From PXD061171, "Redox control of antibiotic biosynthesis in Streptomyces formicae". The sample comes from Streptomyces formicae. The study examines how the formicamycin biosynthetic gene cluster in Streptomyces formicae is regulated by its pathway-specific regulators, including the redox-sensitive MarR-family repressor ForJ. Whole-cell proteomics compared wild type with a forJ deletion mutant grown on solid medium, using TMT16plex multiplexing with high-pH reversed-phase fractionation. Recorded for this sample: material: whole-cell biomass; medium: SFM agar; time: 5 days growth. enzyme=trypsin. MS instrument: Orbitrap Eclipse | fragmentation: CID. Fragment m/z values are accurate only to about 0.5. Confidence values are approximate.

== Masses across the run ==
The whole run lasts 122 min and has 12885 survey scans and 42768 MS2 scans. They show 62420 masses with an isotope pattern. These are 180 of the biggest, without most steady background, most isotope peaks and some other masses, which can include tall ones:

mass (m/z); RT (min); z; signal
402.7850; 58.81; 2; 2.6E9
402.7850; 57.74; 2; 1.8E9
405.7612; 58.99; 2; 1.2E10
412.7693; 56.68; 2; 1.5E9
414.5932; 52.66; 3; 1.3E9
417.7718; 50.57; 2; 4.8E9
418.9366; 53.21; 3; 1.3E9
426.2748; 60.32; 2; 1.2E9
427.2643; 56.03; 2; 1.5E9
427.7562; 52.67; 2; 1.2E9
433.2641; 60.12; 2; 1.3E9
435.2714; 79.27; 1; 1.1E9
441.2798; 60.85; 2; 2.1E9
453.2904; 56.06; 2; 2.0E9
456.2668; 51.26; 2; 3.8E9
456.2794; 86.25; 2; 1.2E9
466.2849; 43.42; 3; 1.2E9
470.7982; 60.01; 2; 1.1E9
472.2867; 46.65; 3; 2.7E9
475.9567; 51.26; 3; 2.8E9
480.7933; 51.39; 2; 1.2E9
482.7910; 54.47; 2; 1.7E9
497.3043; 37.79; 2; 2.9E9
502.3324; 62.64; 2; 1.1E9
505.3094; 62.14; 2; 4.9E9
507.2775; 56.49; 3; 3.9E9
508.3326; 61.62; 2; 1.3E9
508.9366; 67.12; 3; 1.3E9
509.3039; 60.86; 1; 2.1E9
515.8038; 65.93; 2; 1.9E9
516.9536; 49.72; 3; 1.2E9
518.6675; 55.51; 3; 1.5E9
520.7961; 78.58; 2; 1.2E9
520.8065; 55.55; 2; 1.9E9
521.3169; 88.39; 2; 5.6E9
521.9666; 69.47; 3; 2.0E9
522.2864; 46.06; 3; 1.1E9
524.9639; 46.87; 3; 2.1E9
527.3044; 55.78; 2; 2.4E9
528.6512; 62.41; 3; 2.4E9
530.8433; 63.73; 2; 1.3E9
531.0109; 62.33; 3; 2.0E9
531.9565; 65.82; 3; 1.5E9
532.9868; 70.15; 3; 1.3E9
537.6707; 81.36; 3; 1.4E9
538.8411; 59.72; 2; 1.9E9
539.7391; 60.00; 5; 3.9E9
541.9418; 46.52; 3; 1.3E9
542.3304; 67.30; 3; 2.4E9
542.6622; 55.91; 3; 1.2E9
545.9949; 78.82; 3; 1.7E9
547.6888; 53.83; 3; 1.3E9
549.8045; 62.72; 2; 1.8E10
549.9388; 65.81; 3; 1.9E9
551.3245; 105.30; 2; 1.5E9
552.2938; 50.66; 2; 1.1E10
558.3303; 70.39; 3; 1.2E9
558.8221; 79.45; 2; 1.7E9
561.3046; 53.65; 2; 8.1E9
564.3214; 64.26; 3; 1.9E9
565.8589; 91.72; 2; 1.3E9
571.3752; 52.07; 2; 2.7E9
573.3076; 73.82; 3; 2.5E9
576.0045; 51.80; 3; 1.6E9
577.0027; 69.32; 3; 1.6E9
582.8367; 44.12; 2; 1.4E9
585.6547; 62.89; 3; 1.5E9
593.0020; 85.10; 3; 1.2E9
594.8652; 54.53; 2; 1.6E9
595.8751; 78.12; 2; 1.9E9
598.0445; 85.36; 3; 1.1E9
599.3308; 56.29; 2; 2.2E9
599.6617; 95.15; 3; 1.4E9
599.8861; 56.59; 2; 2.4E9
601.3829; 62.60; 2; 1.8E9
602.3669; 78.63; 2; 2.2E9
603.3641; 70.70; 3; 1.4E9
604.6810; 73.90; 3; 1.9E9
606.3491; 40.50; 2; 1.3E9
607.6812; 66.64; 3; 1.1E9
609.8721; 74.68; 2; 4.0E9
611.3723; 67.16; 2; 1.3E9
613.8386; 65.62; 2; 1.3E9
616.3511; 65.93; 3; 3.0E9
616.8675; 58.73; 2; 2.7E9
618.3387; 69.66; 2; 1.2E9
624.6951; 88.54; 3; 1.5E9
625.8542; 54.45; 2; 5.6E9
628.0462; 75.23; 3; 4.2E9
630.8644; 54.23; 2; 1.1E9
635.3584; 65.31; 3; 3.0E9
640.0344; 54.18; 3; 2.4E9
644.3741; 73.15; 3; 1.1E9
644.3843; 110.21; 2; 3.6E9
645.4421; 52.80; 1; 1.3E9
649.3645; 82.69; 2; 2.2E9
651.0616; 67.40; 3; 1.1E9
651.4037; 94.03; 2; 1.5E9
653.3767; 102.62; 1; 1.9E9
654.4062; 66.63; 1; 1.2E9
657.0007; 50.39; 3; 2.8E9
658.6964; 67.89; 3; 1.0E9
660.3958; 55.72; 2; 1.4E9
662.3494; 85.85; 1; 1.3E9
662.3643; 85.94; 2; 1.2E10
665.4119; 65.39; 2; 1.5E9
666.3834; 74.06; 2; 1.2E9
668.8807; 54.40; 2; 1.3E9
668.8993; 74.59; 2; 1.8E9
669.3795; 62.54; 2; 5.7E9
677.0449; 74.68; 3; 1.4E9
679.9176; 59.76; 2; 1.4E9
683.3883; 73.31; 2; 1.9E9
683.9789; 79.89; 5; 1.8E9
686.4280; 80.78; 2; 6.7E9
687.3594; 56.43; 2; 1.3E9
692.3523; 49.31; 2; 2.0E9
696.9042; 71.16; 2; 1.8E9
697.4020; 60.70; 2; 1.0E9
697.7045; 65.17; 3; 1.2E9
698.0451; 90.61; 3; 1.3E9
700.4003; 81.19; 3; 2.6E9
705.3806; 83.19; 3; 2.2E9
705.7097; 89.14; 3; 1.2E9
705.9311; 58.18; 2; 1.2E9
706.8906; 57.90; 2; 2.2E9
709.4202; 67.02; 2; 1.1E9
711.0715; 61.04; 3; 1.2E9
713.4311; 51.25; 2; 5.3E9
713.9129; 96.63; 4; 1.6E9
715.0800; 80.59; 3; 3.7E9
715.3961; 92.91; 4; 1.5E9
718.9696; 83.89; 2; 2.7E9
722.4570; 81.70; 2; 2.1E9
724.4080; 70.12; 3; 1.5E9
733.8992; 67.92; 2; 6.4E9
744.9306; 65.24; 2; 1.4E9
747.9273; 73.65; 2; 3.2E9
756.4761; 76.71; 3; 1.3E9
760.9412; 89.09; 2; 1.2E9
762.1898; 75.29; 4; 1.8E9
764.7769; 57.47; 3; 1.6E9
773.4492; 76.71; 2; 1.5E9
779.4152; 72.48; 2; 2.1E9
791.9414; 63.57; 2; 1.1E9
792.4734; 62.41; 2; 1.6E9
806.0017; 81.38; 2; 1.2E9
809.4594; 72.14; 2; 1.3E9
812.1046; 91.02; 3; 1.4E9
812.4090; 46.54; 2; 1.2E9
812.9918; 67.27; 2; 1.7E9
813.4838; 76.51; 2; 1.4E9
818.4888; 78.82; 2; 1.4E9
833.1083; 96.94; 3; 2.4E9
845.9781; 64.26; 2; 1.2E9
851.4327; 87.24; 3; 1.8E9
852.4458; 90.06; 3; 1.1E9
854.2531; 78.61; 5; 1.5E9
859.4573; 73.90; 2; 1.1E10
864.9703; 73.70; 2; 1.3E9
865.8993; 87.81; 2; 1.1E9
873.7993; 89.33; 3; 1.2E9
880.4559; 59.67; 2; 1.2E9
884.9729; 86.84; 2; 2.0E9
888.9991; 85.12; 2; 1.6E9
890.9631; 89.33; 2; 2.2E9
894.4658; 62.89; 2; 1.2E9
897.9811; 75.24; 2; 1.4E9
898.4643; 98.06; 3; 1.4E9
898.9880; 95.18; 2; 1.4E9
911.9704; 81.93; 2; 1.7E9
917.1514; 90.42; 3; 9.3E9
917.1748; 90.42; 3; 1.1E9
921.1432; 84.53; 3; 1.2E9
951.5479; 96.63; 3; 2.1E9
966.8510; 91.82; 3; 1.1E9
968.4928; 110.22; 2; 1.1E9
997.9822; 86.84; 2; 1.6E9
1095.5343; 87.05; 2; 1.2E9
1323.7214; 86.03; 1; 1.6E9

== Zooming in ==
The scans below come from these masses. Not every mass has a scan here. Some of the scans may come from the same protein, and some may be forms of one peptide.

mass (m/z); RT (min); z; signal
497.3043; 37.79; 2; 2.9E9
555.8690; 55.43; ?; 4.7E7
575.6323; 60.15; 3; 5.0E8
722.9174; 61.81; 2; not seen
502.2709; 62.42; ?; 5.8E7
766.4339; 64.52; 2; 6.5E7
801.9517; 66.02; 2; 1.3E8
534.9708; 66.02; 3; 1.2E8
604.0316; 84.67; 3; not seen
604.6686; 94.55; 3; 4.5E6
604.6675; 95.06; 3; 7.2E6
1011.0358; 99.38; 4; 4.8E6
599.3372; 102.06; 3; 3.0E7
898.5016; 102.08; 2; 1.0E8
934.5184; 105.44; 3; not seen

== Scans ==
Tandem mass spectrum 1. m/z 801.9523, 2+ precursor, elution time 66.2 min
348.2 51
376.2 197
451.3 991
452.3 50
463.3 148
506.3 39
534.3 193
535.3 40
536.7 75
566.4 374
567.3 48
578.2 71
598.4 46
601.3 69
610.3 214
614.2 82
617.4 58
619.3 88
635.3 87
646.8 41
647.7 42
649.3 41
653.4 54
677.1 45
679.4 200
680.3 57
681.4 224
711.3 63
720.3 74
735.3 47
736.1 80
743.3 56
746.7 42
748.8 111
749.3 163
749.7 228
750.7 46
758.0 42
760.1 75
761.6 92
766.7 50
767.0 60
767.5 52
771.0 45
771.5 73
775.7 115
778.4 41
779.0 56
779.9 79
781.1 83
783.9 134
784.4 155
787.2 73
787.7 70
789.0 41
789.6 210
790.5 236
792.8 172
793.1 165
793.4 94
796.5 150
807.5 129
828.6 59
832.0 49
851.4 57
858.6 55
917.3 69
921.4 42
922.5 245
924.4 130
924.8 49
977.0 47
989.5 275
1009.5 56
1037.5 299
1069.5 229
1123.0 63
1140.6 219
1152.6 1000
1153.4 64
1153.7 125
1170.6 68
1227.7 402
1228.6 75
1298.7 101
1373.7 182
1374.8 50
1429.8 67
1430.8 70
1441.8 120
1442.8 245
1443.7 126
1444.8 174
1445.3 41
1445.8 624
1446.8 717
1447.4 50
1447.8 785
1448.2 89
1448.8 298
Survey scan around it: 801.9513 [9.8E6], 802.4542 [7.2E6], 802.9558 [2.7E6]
Fragment assignments: 451.3 is y1 | 566.4 is y2 | 679.4 is y3 | 807.5 is y4 | 922.5 is y5 | 1069.5 is y6 | 1140.6 is y7 | 1227.7 is y8 | 376.2 is b1 | 463.3 is b2 | 534.3 is b3 | 681.4 is b4 | 796.5 is b5 | 924.4 is b6 | 1037.5 is b7 | 1152.6 is b8 | 790.5 is y4-17 | 778.4 is b5-18 | 348.2 is a1 | 506.3 is a3 | 653.4 is a4 | 792.8 is p-18^2 | 452.3 is y1+i | 567.3 is y2+i | 680.3 is y3+i | 1228.6 is y8+i
Top candidate: [TMTpro]-ASAFDQIDK[TMTpro], almost certain, 99%

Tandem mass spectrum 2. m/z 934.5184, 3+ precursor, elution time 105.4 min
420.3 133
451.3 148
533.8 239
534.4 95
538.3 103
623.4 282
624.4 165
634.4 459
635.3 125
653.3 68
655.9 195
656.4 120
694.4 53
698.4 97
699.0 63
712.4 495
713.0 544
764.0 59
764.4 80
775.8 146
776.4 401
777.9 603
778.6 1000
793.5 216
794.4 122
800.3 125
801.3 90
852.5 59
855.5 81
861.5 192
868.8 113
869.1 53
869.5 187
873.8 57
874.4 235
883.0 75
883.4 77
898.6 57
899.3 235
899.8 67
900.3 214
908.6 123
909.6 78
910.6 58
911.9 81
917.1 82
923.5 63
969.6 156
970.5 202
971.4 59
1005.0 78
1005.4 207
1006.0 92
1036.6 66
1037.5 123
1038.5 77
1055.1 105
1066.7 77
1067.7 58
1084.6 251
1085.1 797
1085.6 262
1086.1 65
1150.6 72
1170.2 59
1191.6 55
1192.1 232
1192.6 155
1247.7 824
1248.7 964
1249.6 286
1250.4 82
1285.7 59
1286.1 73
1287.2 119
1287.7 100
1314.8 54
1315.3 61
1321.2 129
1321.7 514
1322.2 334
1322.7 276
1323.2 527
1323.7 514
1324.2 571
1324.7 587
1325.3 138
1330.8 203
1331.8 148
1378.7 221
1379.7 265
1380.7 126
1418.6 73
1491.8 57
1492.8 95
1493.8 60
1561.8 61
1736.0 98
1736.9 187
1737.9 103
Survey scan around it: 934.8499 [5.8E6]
Fragment assignments: 694.4 is y6 | 793.5 is y7 | 908.6 is y8 | 1037.5 is y9 | 1150.6 is y10 | 1247.7 is y11 | 1378.7 is y12 | 1491.8 is y13 | 1736.0 is y15 | 868.8 is y15^2 | 1085.1 is y16^2 | 1192.1 is y18^2 | 420.3 is b1 | 634.4 is b3 | 1066.7 is b4 | 533.8 is b4^2 | 655.9 is b6^2 | 712.4 is b7^2 | 777.9 is b8^2 | 883.0 is b10^2 | 1005.4 is b12^2 | 1285.7 is b17^2 | 776.4 is y7-17 | 635.3 is b3+i | 794.4 is y7+i | 909.6 is y8+i | 1038.5 is y9+i | 1067.7 is b4+i
Top candidate: [TMTpro]-DVDK[TMTpro]PFLMPIEDVFTITGR, almost certain, 99%

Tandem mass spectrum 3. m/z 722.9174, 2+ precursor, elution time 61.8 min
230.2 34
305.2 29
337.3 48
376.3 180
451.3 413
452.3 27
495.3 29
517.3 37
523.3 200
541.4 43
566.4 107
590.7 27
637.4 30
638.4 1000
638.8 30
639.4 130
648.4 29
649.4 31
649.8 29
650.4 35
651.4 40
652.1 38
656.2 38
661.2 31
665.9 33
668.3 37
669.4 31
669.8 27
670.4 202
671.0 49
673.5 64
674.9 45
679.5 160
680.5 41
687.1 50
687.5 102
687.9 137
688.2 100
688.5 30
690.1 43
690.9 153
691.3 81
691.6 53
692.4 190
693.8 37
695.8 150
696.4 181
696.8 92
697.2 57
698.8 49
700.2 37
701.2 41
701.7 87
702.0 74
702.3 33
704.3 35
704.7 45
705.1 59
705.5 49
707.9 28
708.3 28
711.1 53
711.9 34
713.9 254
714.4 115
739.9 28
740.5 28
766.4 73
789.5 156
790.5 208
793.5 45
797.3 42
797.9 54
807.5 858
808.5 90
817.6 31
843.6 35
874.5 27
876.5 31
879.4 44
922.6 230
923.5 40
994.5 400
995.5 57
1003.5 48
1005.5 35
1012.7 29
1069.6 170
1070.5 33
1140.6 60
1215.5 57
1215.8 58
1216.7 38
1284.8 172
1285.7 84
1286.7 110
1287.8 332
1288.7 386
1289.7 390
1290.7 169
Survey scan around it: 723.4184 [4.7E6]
Against scan 1, this peptide measures about 158.07 Da lighter. Recurring here: scan 1's b1, y1, y2, y3, y4, y5 and y6. Shifted by that mass: that scan's b4 to 523.3 (b2 here), b5 to 638.4 (b3 here), b6 to 766.4 (b4 here), b7 to 879.4 (b5 here), b8 to 994.5 (b6 here).
Fragment assignments: 451.3 is y1 | 566.4 is y2 | 679.5 is y3 | 807.5 is y4 | 922.6 is y5 | 1069.6 is y6 | 376.3 is b1 | 523.3 is b2 | 638.4 is b3 | 766.4 is b4 | 879.4 is b5 | 994.5 is b6 | 789.5 is y4-18 | 790.5 is y4-17 | 495.3 is a2 | 713.9 is p-18^2 | 452.3 is y1+i | 680.5 is y3+i | 808.5 is y4+i | 923.5 is y5+i | 995.5 is b6+i | 1070.5 is y6+i
Top candidate: [TMTpro]-AFDQIDK[TMTpro], almost certain, 99%

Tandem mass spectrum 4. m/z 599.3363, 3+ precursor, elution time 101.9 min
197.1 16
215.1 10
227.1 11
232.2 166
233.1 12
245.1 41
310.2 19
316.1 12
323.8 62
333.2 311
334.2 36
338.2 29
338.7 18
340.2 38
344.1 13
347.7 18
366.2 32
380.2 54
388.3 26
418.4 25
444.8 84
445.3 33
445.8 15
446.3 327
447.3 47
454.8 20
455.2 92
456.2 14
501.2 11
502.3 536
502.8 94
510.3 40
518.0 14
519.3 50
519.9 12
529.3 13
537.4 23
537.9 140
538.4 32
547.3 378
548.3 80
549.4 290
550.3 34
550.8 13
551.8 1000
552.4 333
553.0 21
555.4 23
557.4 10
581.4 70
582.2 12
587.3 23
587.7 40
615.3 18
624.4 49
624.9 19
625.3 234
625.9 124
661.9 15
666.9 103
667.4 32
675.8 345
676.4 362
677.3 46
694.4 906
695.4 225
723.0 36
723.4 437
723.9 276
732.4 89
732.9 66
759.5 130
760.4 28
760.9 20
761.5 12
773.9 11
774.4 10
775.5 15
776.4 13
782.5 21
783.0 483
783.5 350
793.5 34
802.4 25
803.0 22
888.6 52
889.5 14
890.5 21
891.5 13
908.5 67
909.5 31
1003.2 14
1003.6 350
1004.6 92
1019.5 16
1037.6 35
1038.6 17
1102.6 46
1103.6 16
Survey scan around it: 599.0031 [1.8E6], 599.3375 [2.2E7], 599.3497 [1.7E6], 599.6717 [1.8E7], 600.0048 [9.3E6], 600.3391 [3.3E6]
Relative to scan 2, the neutral mass is about 1005.55 Da lighter. Shared peaks include that scan's y6, y7, y8 and y9. Shifted by that mass, divided by the ion's charge: that scan's b12^2 to 502.3 (b6^2 here), b17^2 to 783.0 (b11^2 here).
Fragment assignments: 232.2 is y2 | 333.2 is y3 | 446.3 is y4 | 547.3 is y5 | 694.4 is y6 | 793.5 is y7 | 908.5 is y8 | 455.2 is y8^2 | 1037.6 is y9 | 519.3 is y9^2 | 624.4 is y11^2 | 418.4 is b1 | 549.4 is b2 | 759.5 is b4 | 888.6 is b5 | 444.8 is b5^2 | 1003.6 is b6 | 502.3 is b6^2 | 1102.6 is b7 | 551.8 is b7^2 | 625.3 is b8^2 | 676.4 is b9^2 | 732.4 is b10^2 | 783.0 is b11^2 | 890.5 is y8-18 | 666.9 is b9-18^2 | 723.4 is b10-18^2 | 802.4 is b12-18^2 | 447.3 is y4+i | 548.3 is y5+i | 550.3 is b2+i | 695.4 is y6+i | 760.4 is b4+i | 889.5 is b5+i | 891.5 is y8-18+i | 909.5 is y8+i | 1004.6 is b6+i | 1038.6 is y9+i | 1103.6 is b7+i
Top candidate: [TMTpro]-LMPIEDVFTITGR, almost certain, 99%

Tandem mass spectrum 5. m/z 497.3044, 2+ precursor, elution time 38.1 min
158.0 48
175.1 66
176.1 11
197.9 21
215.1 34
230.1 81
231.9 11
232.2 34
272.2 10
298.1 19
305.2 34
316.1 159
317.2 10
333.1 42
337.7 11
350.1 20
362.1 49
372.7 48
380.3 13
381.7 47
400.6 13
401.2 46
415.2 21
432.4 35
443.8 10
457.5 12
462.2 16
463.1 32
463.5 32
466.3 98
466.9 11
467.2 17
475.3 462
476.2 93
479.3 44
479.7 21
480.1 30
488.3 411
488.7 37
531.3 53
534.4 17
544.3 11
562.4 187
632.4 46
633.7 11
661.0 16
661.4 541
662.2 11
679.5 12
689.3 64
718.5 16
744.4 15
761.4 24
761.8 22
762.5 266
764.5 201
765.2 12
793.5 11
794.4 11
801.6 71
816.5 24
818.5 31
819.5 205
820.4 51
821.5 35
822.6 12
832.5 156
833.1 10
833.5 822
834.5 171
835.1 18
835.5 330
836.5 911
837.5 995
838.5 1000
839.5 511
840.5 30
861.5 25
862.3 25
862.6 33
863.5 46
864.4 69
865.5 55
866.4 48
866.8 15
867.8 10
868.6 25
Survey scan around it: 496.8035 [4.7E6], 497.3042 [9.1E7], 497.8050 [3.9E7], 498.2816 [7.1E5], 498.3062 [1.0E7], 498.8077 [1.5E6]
Fragment assignments: 175.1 is y1 | 232.2 is y2 | 333.1 is y3 | 432.4 is y4 | 531.3 is y5 | 632.4 is y6 | 362.1 is b1 | 562.4 is b3 | 661.4 is b4 | 762.5 is b5 | 819.5 is b6 | 215.1 is y2-17 | 316.1 is y3-17 | 415.2 is y4-17 | 801.6 is b6-18 | 488.3 is p-18^2 | 820.4 is b6+i
Top candidate: [TMTpro]-GTVVTGR, almost certain, 99%

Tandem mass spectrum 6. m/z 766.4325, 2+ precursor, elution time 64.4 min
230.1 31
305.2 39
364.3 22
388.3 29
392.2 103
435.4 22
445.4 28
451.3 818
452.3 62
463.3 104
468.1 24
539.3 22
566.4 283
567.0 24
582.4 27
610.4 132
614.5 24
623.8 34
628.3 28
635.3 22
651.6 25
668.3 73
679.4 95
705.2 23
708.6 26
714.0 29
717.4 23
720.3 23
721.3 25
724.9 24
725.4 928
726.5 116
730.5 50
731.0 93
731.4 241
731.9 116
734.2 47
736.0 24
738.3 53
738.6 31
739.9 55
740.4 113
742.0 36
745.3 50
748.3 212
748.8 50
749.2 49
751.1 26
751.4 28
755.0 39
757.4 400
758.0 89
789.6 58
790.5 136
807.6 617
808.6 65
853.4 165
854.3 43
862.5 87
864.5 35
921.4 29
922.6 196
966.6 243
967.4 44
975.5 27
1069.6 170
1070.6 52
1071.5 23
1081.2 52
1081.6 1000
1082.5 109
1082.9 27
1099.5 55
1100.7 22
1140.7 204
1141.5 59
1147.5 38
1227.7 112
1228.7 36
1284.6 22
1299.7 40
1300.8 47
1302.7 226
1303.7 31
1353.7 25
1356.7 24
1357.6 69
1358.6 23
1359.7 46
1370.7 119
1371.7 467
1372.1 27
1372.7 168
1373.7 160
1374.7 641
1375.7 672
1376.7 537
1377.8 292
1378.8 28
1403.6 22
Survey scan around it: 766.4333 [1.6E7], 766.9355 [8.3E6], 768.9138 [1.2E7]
Against scan 1, this peptide measures about 71.04 Da lighter. Recurring here: that scan's y1, y2, y3, y4, y5, y6 and y7. Moved by the same mass: scan 1's b2 to 392.2 (b1 here), b3 to 463.3 (b2 here), b4 to 610.4 (b3 here), b5 to 725.4 (b4 here), b6 to 853.4 (b5 here).
Fragment assignments: 451.3 is y1 | 566.4 is y2 | 679.4 is y3 | 807.6 is y4 | 922.6 is y5 | 1069.6 is y6 | 1140.7 is y7 | 392.2 is b1 | 463.3 is b2 | 610.4 is b3 | 725.4 is b4 | 853.4 is b5 | 966.6 is b6 | 1081.6 is b7 | 789.6 is y4-18 | 790.5 is y4-17 | 445.4 is b2-18 | 364.3 is a1 | 435.4 is a2 | 582.4 is a3 | 757.4 is p-18^2 | 452.3 is y1+i | 726.5 is b4+i | 808.6 is y4+i | 854.3 is b5+i | 967.4 is b6+i | 1070.6 is y6+i | 1082.5 is b7+i | 1141.5 is y7+i
Top candidate: [TMTpro]-SAFDQIDK[TMTpro], almost certain, 99%

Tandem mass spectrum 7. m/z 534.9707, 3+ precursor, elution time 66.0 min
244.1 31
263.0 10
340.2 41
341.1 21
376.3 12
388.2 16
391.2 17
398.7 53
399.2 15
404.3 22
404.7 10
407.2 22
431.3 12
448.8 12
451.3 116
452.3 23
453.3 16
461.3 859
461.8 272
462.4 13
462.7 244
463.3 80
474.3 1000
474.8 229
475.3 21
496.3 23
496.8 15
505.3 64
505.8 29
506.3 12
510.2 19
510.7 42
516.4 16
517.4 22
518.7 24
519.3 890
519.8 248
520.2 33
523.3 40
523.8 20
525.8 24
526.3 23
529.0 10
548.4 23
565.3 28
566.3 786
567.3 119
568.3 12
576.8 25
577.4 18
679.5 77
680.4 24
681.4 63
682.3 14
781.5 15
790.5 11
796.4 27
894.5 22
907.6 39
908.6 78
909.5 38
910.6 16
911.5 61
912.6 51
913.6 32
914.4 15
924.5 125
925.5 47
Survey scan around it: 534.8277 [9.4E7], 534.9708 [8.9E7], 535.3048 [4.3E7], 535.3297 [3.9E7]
Same neutral mass as scan 1, in a different charge state and at about the same time. Shared peaks include that scan's b2, b4, b5, b6, y1, y2 and y3.
Fragment assignments: 451.3 is y1 | 566.3 is y2 | 679.5 is y3 | 340.2 is y3^2 | 404.3 is y4^2 | 461.3 is y5^2 | 463.3 is b2 | 681.4 is b4 | 796.4 is b5 | 398.7 is b5^2 | 924.5 is b6 | 519.3 is b7^2 | 576.8 is b8^2 | 548.4 is y2-18 | 452.3 is y1+i | 567.3 is y2+i | 680.4 is y3+i | 682.3 is b4+i | 925.5 is b6+i
Top candidate: [TMTpro]-ASAFDQIDK[TMTpro], almost certain, 99%

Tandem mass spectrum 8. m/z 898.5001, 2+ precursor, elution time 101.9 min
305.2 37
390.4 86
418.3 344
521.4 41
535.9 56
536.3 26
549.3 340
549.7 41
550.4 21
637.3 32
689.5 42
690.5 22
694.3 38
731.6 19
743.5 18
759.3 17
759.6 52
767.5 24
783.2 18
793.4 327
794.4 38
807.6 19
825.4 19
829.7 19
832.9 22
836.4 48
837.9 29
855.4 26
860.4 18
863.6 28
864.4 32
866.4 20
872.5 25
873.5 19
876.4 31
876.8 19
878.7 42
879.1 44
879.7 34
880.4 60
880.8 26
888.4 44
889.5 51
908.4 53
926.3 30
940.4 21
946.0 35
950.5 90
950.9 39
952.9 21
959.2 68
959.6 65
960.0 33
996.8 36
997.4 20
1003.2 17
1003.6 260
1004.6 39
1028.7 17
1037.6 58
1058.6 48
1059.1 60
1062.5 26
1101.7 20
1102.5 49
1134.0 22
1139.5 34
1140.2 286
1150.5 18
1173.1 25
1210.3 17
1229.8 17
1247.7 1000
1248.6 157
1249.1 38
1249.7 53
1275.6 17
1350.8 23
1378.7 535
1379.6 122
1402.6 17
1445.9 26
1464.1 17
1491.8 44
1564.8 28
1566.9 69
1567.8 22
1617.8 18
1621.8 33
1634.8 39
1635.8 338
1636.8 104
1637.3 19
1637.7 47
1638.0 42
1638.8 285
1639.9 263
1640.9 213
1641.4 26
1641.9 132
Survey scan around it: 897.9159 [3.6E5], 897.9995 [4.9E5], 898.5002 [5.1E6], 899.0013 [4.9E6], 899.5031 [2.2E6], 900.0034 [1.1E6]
Same neutral mass as scan 4, in a different charge state and at about the same time. The peaks in common include that scan's b4, b5, b6, b7, y6, y7, y8 and y9.
Fragment assignments: 694.3 is y6 | 793.4 is y7 | 908.4 is y8 | 1037.6 is y9 | 1247.7 is y11 | 1378.7 is y12 | 418.3 is b1 | 549.3 is b2 | 759.6 is b4 | 888.4 is b5 | 1003.6 is b6 | 1102.5 is b7 | 1249.7 is b8 | 1350.8 is b9 | 1564.8 is b11 | 1621.8 is b12 | 1445.9 is b10-18 | 390.4 is a1 | 521.4 is a2 | 889.5 is p-18^2 | 794.4 is y7+i | 1004.6 is b6+i | 1248.6 is y11+i | 1379.6 is y12+i
Top candidate: [TMTpro]-LMPIEDVFTITGR, almost certain, 99%

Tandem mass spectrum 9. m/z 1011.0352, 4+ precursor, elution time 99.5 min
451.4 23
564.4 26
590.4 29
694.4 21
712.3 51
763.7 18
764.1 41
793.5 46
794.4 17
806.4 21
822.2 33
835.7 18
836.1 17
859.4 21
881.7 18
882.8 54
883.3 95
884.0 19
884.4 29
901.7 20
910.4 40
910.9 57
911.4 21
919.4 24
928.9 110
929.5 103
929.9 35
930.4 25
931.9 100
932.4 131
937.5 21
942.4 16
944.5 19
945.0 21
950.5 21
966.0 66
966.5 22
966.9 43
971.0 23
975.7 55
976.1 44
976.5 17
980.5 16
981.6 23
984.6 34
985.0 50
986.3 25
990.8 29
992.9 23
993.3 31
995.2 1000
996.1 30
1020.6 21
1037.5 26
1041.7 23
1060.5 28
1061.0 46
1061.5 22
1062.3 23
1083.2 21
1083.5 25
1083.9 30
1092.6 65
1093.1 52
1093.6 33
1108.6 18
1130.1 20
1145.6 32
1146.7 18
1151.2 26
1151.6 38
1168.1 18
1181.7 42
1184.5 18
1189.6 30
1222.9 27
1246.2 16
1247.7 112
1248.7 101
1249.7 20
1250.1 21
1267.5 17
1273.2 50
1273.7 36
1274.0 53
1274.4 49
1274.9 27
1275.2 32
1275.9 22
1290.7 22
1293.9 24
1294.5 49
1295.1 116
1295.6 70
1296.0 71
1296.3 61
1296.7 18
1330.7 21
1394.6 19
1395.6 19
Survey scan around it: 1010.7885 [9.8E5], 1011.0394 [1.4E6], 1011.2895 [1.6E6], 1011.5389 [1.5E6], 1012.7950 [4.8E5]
Fragment assignments: 694.4 is y6 | 793.5 is y7 | 1037.5 is y9 | 1247.7 is y11 | 1092.6 is y16^2 | 590.4 is b3 | 806.4 is b5 | 919.4 is b6 | 1145.6 is b8 | 928.9 is b14^2 | 931.9 is b19^3 | 794.4 is y7+i | 1146.7 is b8+i | 1248.7 is y11+i
Top candidate: [TMTpro]-AVDESIPEPERDVDK[TMTpro]PFLM[Oxidation]PIEDVFTITGR picked at isotope +1, almost certain, 98%

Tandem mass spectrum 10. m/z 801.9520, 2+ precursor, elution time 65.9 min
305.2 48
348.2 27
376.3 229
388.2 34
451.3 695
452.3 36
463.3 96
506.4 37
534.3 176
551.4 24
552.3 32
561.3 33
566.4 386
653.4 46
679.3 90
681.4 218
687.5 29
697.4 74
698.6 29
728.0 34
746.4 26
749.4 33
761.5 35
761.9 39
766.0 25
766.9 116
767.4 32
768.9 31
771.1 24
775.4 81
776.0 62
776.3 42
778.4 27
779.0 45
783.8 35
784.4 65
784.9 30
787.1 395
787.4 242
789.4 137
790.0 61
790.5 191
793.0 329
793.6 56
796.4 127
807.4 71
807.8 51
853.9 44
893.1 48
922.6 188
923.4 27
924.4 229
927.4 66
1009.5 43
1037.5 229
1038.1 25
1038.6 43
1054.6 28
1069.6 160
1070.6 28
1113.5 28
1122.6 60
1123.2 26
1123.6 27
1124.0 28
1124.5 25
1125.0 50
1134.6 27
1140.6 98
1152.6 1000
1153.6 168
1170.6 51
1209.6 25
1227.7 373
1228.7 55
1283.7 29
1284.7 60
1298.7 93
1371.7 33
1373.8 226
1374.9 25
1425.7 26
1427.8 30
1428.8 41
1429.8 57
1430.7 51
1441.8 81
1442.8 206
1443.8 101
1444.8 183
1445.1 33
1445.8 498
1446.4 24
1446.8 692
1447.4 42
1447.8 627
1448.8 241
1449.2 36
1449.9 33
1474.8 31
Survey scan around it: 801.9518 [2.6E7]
Same precursor as scan 1 and at about the same time. Recurring here: scan 1's y1, y2, y3, y4, y5, y6, y7 and y8.
Fragment assignments: 451.3 is y1 | 566.4 is y2 | 679.3 is y3 | 807.4 is y4 | 922.6 is y5 | 1069.6 is y6 | 1140.6 is y7 | 1227.7 is y8 | 376.3 is b1 | 463.3 is b2 | 534.3 is b3 | 681.4 is b4 | 796.4 is b5 | 924.4 is b6 | 1037.5 is b7 | 1152.6 is b8 | 789.4 is y4-18 | 790.5 is y4-17 | 1122.6 is y7-18 | 1209.6 is y8-18 | 778.4 is b5-18 | 1134.6 is b8-18 | 348.2 is a1 | 506.4 is a3 | 653.4 is a4 | 1009.5 is a7 | 793.0 is p-18^2 | 452.3 is y1+i | 923.4 is y5+i | 1070.6 is y6+i | 1153.6 is b8+i | 1228.7 is y8+i
Top candidate: [TMTpro]-ASAFDQIDK[TMTpro], almost certain, 99%

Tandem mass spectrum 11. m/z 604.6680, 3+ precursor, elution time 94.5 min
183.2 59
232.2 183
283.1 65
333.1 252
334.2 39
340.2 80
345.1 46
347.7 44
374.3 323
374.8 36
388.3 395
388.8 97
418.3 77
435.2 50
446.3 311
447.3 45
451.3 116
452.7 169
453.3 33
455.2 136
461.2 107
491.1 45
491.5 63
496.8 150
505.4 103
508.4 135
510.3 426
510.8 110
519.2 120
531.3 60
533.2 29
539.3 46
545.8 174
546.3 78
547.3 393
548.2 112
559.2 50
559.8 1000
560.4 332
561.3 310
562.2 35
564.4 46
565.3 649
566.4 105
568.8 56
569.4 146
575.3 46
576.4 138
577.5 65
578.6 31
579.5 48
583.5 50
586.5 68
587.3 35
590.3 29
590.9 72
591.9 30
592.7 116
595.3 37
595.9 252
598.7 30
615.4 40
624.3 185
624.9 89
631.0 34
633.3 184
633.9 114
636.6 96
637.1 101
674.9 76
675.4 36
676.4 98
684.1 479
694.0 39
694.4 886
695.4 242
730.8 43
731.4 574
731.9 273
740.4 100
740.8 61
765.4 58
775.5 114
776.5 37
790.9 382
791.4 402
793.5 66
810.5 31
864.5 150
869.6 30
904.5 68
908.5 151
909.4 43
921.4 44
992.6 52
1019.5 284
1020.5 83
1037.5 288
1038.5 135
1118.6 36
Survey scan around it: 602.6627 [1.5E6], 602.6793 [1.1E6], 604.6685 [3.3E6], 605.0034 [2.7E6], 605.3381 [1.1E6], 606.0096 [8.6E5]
Against scan 4, the neutral mass is about 16.00 Da heavier. Recurring here: that scan's y4, y5, y6, y7, y8, y8^2, y9 and y9^2. Moved by the same mass, divided by the ion's charge: that scan's b2 to 565.3, b4 to 775.5, b5 to 904.5, b6 to 1019.5, b6^2 to 510.3.
Fragment assignments: 232.2 is y2 | 333.1 is y3 | 446.3 is y4 | 547.3 is y5 | 694.4 is y6 | 347.7 is y6^2 | 793.5 is y7 | 908.5 is y8 | 455.2 is y8^2 | 1037.5 is y9 | 519.2 is y9^2 | 418.3 is b1 | 565.3 is b2 | 775.5 is b4 | 904.5 is b5 | 1019.5 is b6 | 510.3 is b6^2 | 1118.6 is b7 | 559.8 is b7^2 | 633.3 is b8^2 | 684.1 is b9^2 | 740.4 is b10^2 | 790.9 is b11^2 | 676.4 is y6-18 | 731.4 is b10-18^2 | 388.3 is b4^2 or y7-18^2 | 624.3 is y11^2 or b8-18^2 | 447.3 is y4+i | 548.2 is y5+i | 566.4 is b2+i | 695.4 is y6+i | 776.5 is b4+i | 909.4 is y8+i | 1020.5 is b6+i | 1038.5 is y9+i
Top candidate: [TMTpro]-LM[Oxidation]PIEDVFTITGR, almost certain, 99%

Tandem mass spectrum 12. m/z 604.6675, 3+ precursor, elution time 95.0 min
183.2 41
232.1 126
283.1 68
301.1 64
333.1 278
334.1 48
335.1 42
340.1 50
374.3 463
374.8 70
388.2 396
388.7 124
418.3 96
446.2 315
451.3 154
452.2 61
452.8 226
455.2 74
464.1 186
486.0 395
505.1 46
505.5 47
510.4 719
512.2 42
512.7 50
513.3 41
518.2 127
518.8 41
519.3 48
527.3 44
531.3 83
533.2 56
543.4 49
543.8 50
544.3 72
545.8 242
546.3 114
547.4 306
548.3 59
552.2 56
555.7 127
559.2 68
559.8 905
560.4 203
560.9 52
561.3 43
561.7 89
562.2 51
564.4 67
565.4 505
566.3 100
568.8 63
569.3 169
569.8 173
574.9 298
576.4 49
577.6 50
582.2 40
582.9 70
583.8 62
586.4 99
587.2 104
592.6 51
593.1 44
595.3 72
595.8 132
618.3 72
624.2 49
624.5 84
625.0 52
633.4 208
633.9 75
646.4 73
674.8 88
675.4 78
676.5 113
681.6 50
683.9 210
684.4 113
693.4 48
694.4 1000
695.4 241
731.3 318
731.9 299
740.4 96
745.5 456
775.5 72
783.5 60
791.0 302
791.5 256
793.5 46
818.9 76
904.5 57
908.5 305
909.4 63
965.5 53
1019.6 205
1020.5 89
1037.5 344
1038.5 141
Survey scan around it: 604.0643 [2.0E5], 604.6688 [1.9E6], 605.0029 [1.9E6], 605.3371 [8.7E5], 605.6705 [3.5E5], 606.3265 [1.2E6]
The same precursor as scan 11. Shared peaks include scan 11's y2, y3, y4, y5, y6, y7, y8 and y9.
Fragment assignments: 232.1 is y2 | 333.1 is y3 | 446.2 is y4 | 547.4 is y5 | 694.4 is y6 | 793.5 is y7 | 908.5 is y8 | 1037.5 is y9 | 418.3 is b1 | 565.4 is b2 | 775.5 is b4 | 904.5 is b5 | 1019.6 is b6 | 510.4 is b6^2 | 559.8 is b7^2 | 633.4 is b8^2 | 683.9 is b9^2 | 740.4 is b10^2 | 791.0 is b11^2 | 731.3 is b10-18^2 | 388.2 is b4^2 or y7-18^2 | 624.5 is y11^2 or b8-18^2 | 548.3 is y5+i | 566.3 is b2+i | 695.4 is y6+i | 909.4 is y8+i | 1020.5 is b6+i | 1038.5 is y9+i
Top candidate: [TMTpro]-LM[Oxidation]PIEDVFTITGR, almost certain, 99%

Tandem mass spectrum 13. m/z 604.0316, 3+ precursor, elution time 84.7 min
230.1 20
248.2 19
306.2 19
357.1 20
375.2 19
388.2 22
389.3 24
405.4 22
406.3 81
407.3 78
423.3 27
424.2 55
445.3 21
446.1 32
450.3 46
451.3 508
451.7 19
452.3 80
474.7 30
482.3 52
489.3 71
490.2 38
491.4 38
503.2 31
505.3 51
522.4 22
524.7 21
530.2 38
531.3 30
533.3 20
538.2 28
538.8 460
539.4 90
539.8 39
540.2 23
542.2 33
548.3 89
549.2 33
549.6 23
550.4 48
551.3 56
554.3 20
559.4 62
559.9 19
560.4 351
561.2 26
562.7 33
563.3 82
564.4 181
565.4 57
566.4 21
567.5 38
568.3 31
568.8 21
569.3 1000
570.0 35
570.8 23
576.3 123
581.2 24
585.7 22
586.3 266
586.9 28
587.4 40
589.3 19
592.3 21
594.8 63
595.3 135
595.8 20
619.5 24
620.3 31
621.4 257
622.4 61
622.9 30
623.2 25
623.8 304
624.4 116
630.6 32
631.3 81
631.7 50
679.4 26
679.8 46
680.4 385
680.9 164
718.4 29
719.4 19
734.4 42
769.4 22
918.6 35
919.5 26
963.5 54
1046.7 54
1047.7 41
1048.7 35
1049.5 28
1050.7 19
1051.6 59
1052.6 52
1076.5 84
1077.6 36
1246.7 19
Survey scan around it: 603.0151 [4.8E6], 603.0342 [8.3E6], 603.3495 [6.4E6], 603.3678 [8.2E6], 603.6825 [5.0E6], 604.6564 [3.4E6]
Fragment assignments: 451.3 is y1 | 564.4 is y2 | 621.4 is y3 | 734.4 is y4 | 963.5 is b6 | 1076.5 is b7 | 538.8 is b7^2 | 595.3 is b8^2 | 1246.7 is b9 | 623.8 is b9^2 | 680.4 is b10^2 | 631.3 is b3-17 | 586.3 is b8-18^2 | 620.3 is a3 | 565.4 is y2+i | 622.4 is y3+i | 1077.6 is b7+i
Top candidate: [TMTpro]-VN[Deamidated]ETVDIIGIK[TMTpro], more likely than not, 80%

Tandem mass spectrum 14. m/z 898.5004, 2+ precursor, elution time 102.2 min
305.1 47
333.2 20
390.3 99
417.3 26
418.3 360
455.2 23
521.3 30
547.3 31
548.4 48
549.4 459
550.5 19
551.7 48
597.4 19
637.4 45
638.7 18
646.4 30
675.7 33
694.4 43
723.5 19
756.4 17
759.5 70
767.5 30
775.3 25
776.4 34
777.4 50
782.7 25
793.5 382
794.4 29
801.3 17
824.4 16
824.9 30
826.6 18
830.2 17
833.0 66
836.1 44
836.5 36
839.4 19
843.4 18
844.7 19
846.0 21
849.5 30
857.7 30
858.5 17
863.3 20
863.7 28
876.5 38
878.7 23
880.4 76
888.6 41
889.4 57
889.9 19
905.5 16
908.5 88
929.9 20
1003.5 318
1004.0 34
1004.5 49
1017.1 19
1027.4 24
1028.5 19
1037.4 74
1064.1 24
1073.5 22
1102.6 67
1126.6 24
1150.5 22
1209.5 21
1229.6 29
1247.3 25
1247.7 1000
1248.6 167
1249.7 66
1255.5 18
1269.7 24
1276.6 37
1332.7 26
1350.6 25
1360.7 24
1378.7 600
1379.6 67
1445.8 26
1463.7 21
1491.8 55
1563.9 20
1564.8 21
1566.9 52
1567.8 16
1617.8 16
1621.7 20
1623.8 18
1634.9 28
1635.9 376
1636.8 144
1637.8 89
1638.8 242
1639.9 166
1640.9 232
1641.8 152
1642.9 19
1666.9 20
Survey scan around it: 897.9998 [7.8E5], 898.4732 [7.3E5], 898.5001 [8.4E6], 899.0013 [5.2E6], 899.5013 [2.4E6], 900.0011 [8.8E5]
Same precursor as scan 8 and at about the same time. The peaks in common include that scan's b8, b9, b11, y6, y7, y8, y11 and y12.
Fragment assignments: 333.2 is y3 | 547.3 is y5 | 694.4 is y6 | 793.5 is y7 | 908.5 is y8 | 1247.7 is y11 | 1378.7 is y12 | 418.3 is b1 | 549.4 is b2 | 646.4 is b3 | 759.5 is b4 | 888.6 is b5 | 1003.5 is b6 | 1102.6 is b7 | 1249.7 is b8 | 1350.6 is b9 | 1463.7 is b10 | 1564.8 is b11 | 776.4 is y7-17 | 1360.7 is y12-18 | 1332.7 is b9-18 | 1445.8 is b10-18 | 390.3 is a1 | 521.3 is a2 | 550.5 is b2+i | 794.4 is y7+i | 1248.6 is y11+i | 1379.6 is y12+i
Top candidate: [TMTpro]-LMPIEDVFTITGR, almost certain, 99%

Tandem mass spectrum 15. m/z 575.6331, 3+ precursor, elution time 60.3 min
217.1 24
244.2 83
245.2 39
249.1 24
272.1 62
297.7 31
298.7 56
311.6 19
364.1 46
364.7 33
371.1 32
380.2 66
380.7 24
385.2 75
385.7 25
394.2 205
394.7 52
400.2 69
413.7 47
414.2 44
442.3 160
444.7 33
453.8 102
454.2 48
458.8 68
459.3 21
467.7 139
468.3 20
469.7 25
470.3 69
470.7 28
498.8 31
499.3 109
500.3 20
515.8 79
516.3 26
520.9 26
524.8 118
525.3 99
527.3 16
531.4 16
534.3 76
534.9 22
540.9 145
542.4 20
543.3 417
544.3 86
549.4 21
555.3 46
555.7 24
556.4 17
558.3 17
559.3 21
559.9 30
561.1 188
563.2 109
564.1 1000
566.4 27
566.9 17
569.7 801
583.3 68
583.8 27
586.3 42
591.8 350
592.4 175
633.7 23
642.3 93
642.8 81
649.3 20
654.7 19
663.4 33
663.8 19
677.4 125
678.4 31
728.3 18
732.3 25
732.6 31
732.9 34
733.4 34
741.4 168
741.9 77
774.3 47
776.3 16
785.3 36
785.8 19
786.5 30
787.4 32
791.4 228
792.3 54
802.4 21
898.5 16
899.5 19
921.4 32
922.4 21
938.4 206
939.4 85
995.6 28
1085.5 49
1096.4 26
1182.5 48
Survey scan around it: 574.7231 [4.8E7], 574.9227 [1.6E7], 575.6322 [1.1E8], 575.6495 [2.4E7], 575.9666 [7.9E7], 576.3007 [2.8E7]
Fragment assignments: 244.2 is y2 | 400.2 is y3 | 563.2 is y4 | 677.4 is y5 | 791.4 is y6 | 938.4 is y7 | 469.7 is y7^2 | 1085.5 is y8 | 1182.5 is y9 | 591.8 is y9^2 | 642.3 is y10^2 | 442.3 is b1 | 787.4 is b4 | 394.2 is b4^2 | 467.7 is b5^2 | 524.8 is b6^2 | 663.4 is b8^2 | 741.4 is b9^2 | 414.2 is a1 | 543.3 is b2 or y8^2 | 569.7 is p-18^3 | 678.4 is y5+i | 792.3 is y6+i | 939.4 is y7+i
Top candidate: [TMTpro]-HTPFFNNYRPQ, almost certain, 99%

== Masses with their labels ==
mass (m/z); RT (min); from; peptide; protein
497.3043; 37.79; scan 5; [TMTpro]-GTVVTGR; tuf
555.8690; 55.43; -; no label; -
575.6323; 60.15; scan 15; [TMTpro]-HTPFFNNYRPQ; tuf
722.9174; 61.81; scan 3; [TMTpro]-AFDQIDK[TMTpro]; tuf
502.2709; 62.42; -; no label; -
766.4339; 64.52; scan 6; [TMTpro]-SAFDQIDK[TMTpro]; tuf
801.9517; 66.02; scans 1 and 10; [TMTpro]-ASAFDQIDK[TMTpro]; tuf
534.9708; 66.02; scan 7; [TMTpro]-ASAFDQIDK[TMTpro]; tuf
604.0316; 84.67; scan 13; [TMTpro]-VN[Deamidated]ETVDIIGIK[TMTpro] (uncertain); tuf, if the peptide is right
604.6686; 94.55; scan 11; [TMTpro]-LM[Oxidation]PIEDVFTITGR; tuf
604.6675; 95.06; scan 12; [TMTpro]-LM[Oxidation]PIEDVFTITGR; tuf
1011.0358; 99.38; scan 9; [TMTpro]-AVDESIPEPERDVDK[TMTpro]PFLM[Oxidation]PIEDVFTITGR picked at isotope +1; tuf
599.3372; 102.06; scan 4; [TMTpro]-LMPIEDVFTITGR; tuf
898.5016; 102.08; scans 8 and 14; [TMTpro]-LMPIEDVFTITGR; tuf
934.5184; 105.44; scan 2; [TMTpro]-DVDK[TMTpro]PFLMPIEDVFTITGR; tuf

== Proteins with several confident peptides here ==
- Scans 1, 2, 3, 4, 5, 6, 7, 8, 9, 10, 11, 12, 14 and 15: 8 peptides of Elongation factor Tu (tuf, A0A291QDM5). These scans cover residues 46-54, 197-233 and 323-333 of its 397 residues. Scan 13 may belong here too.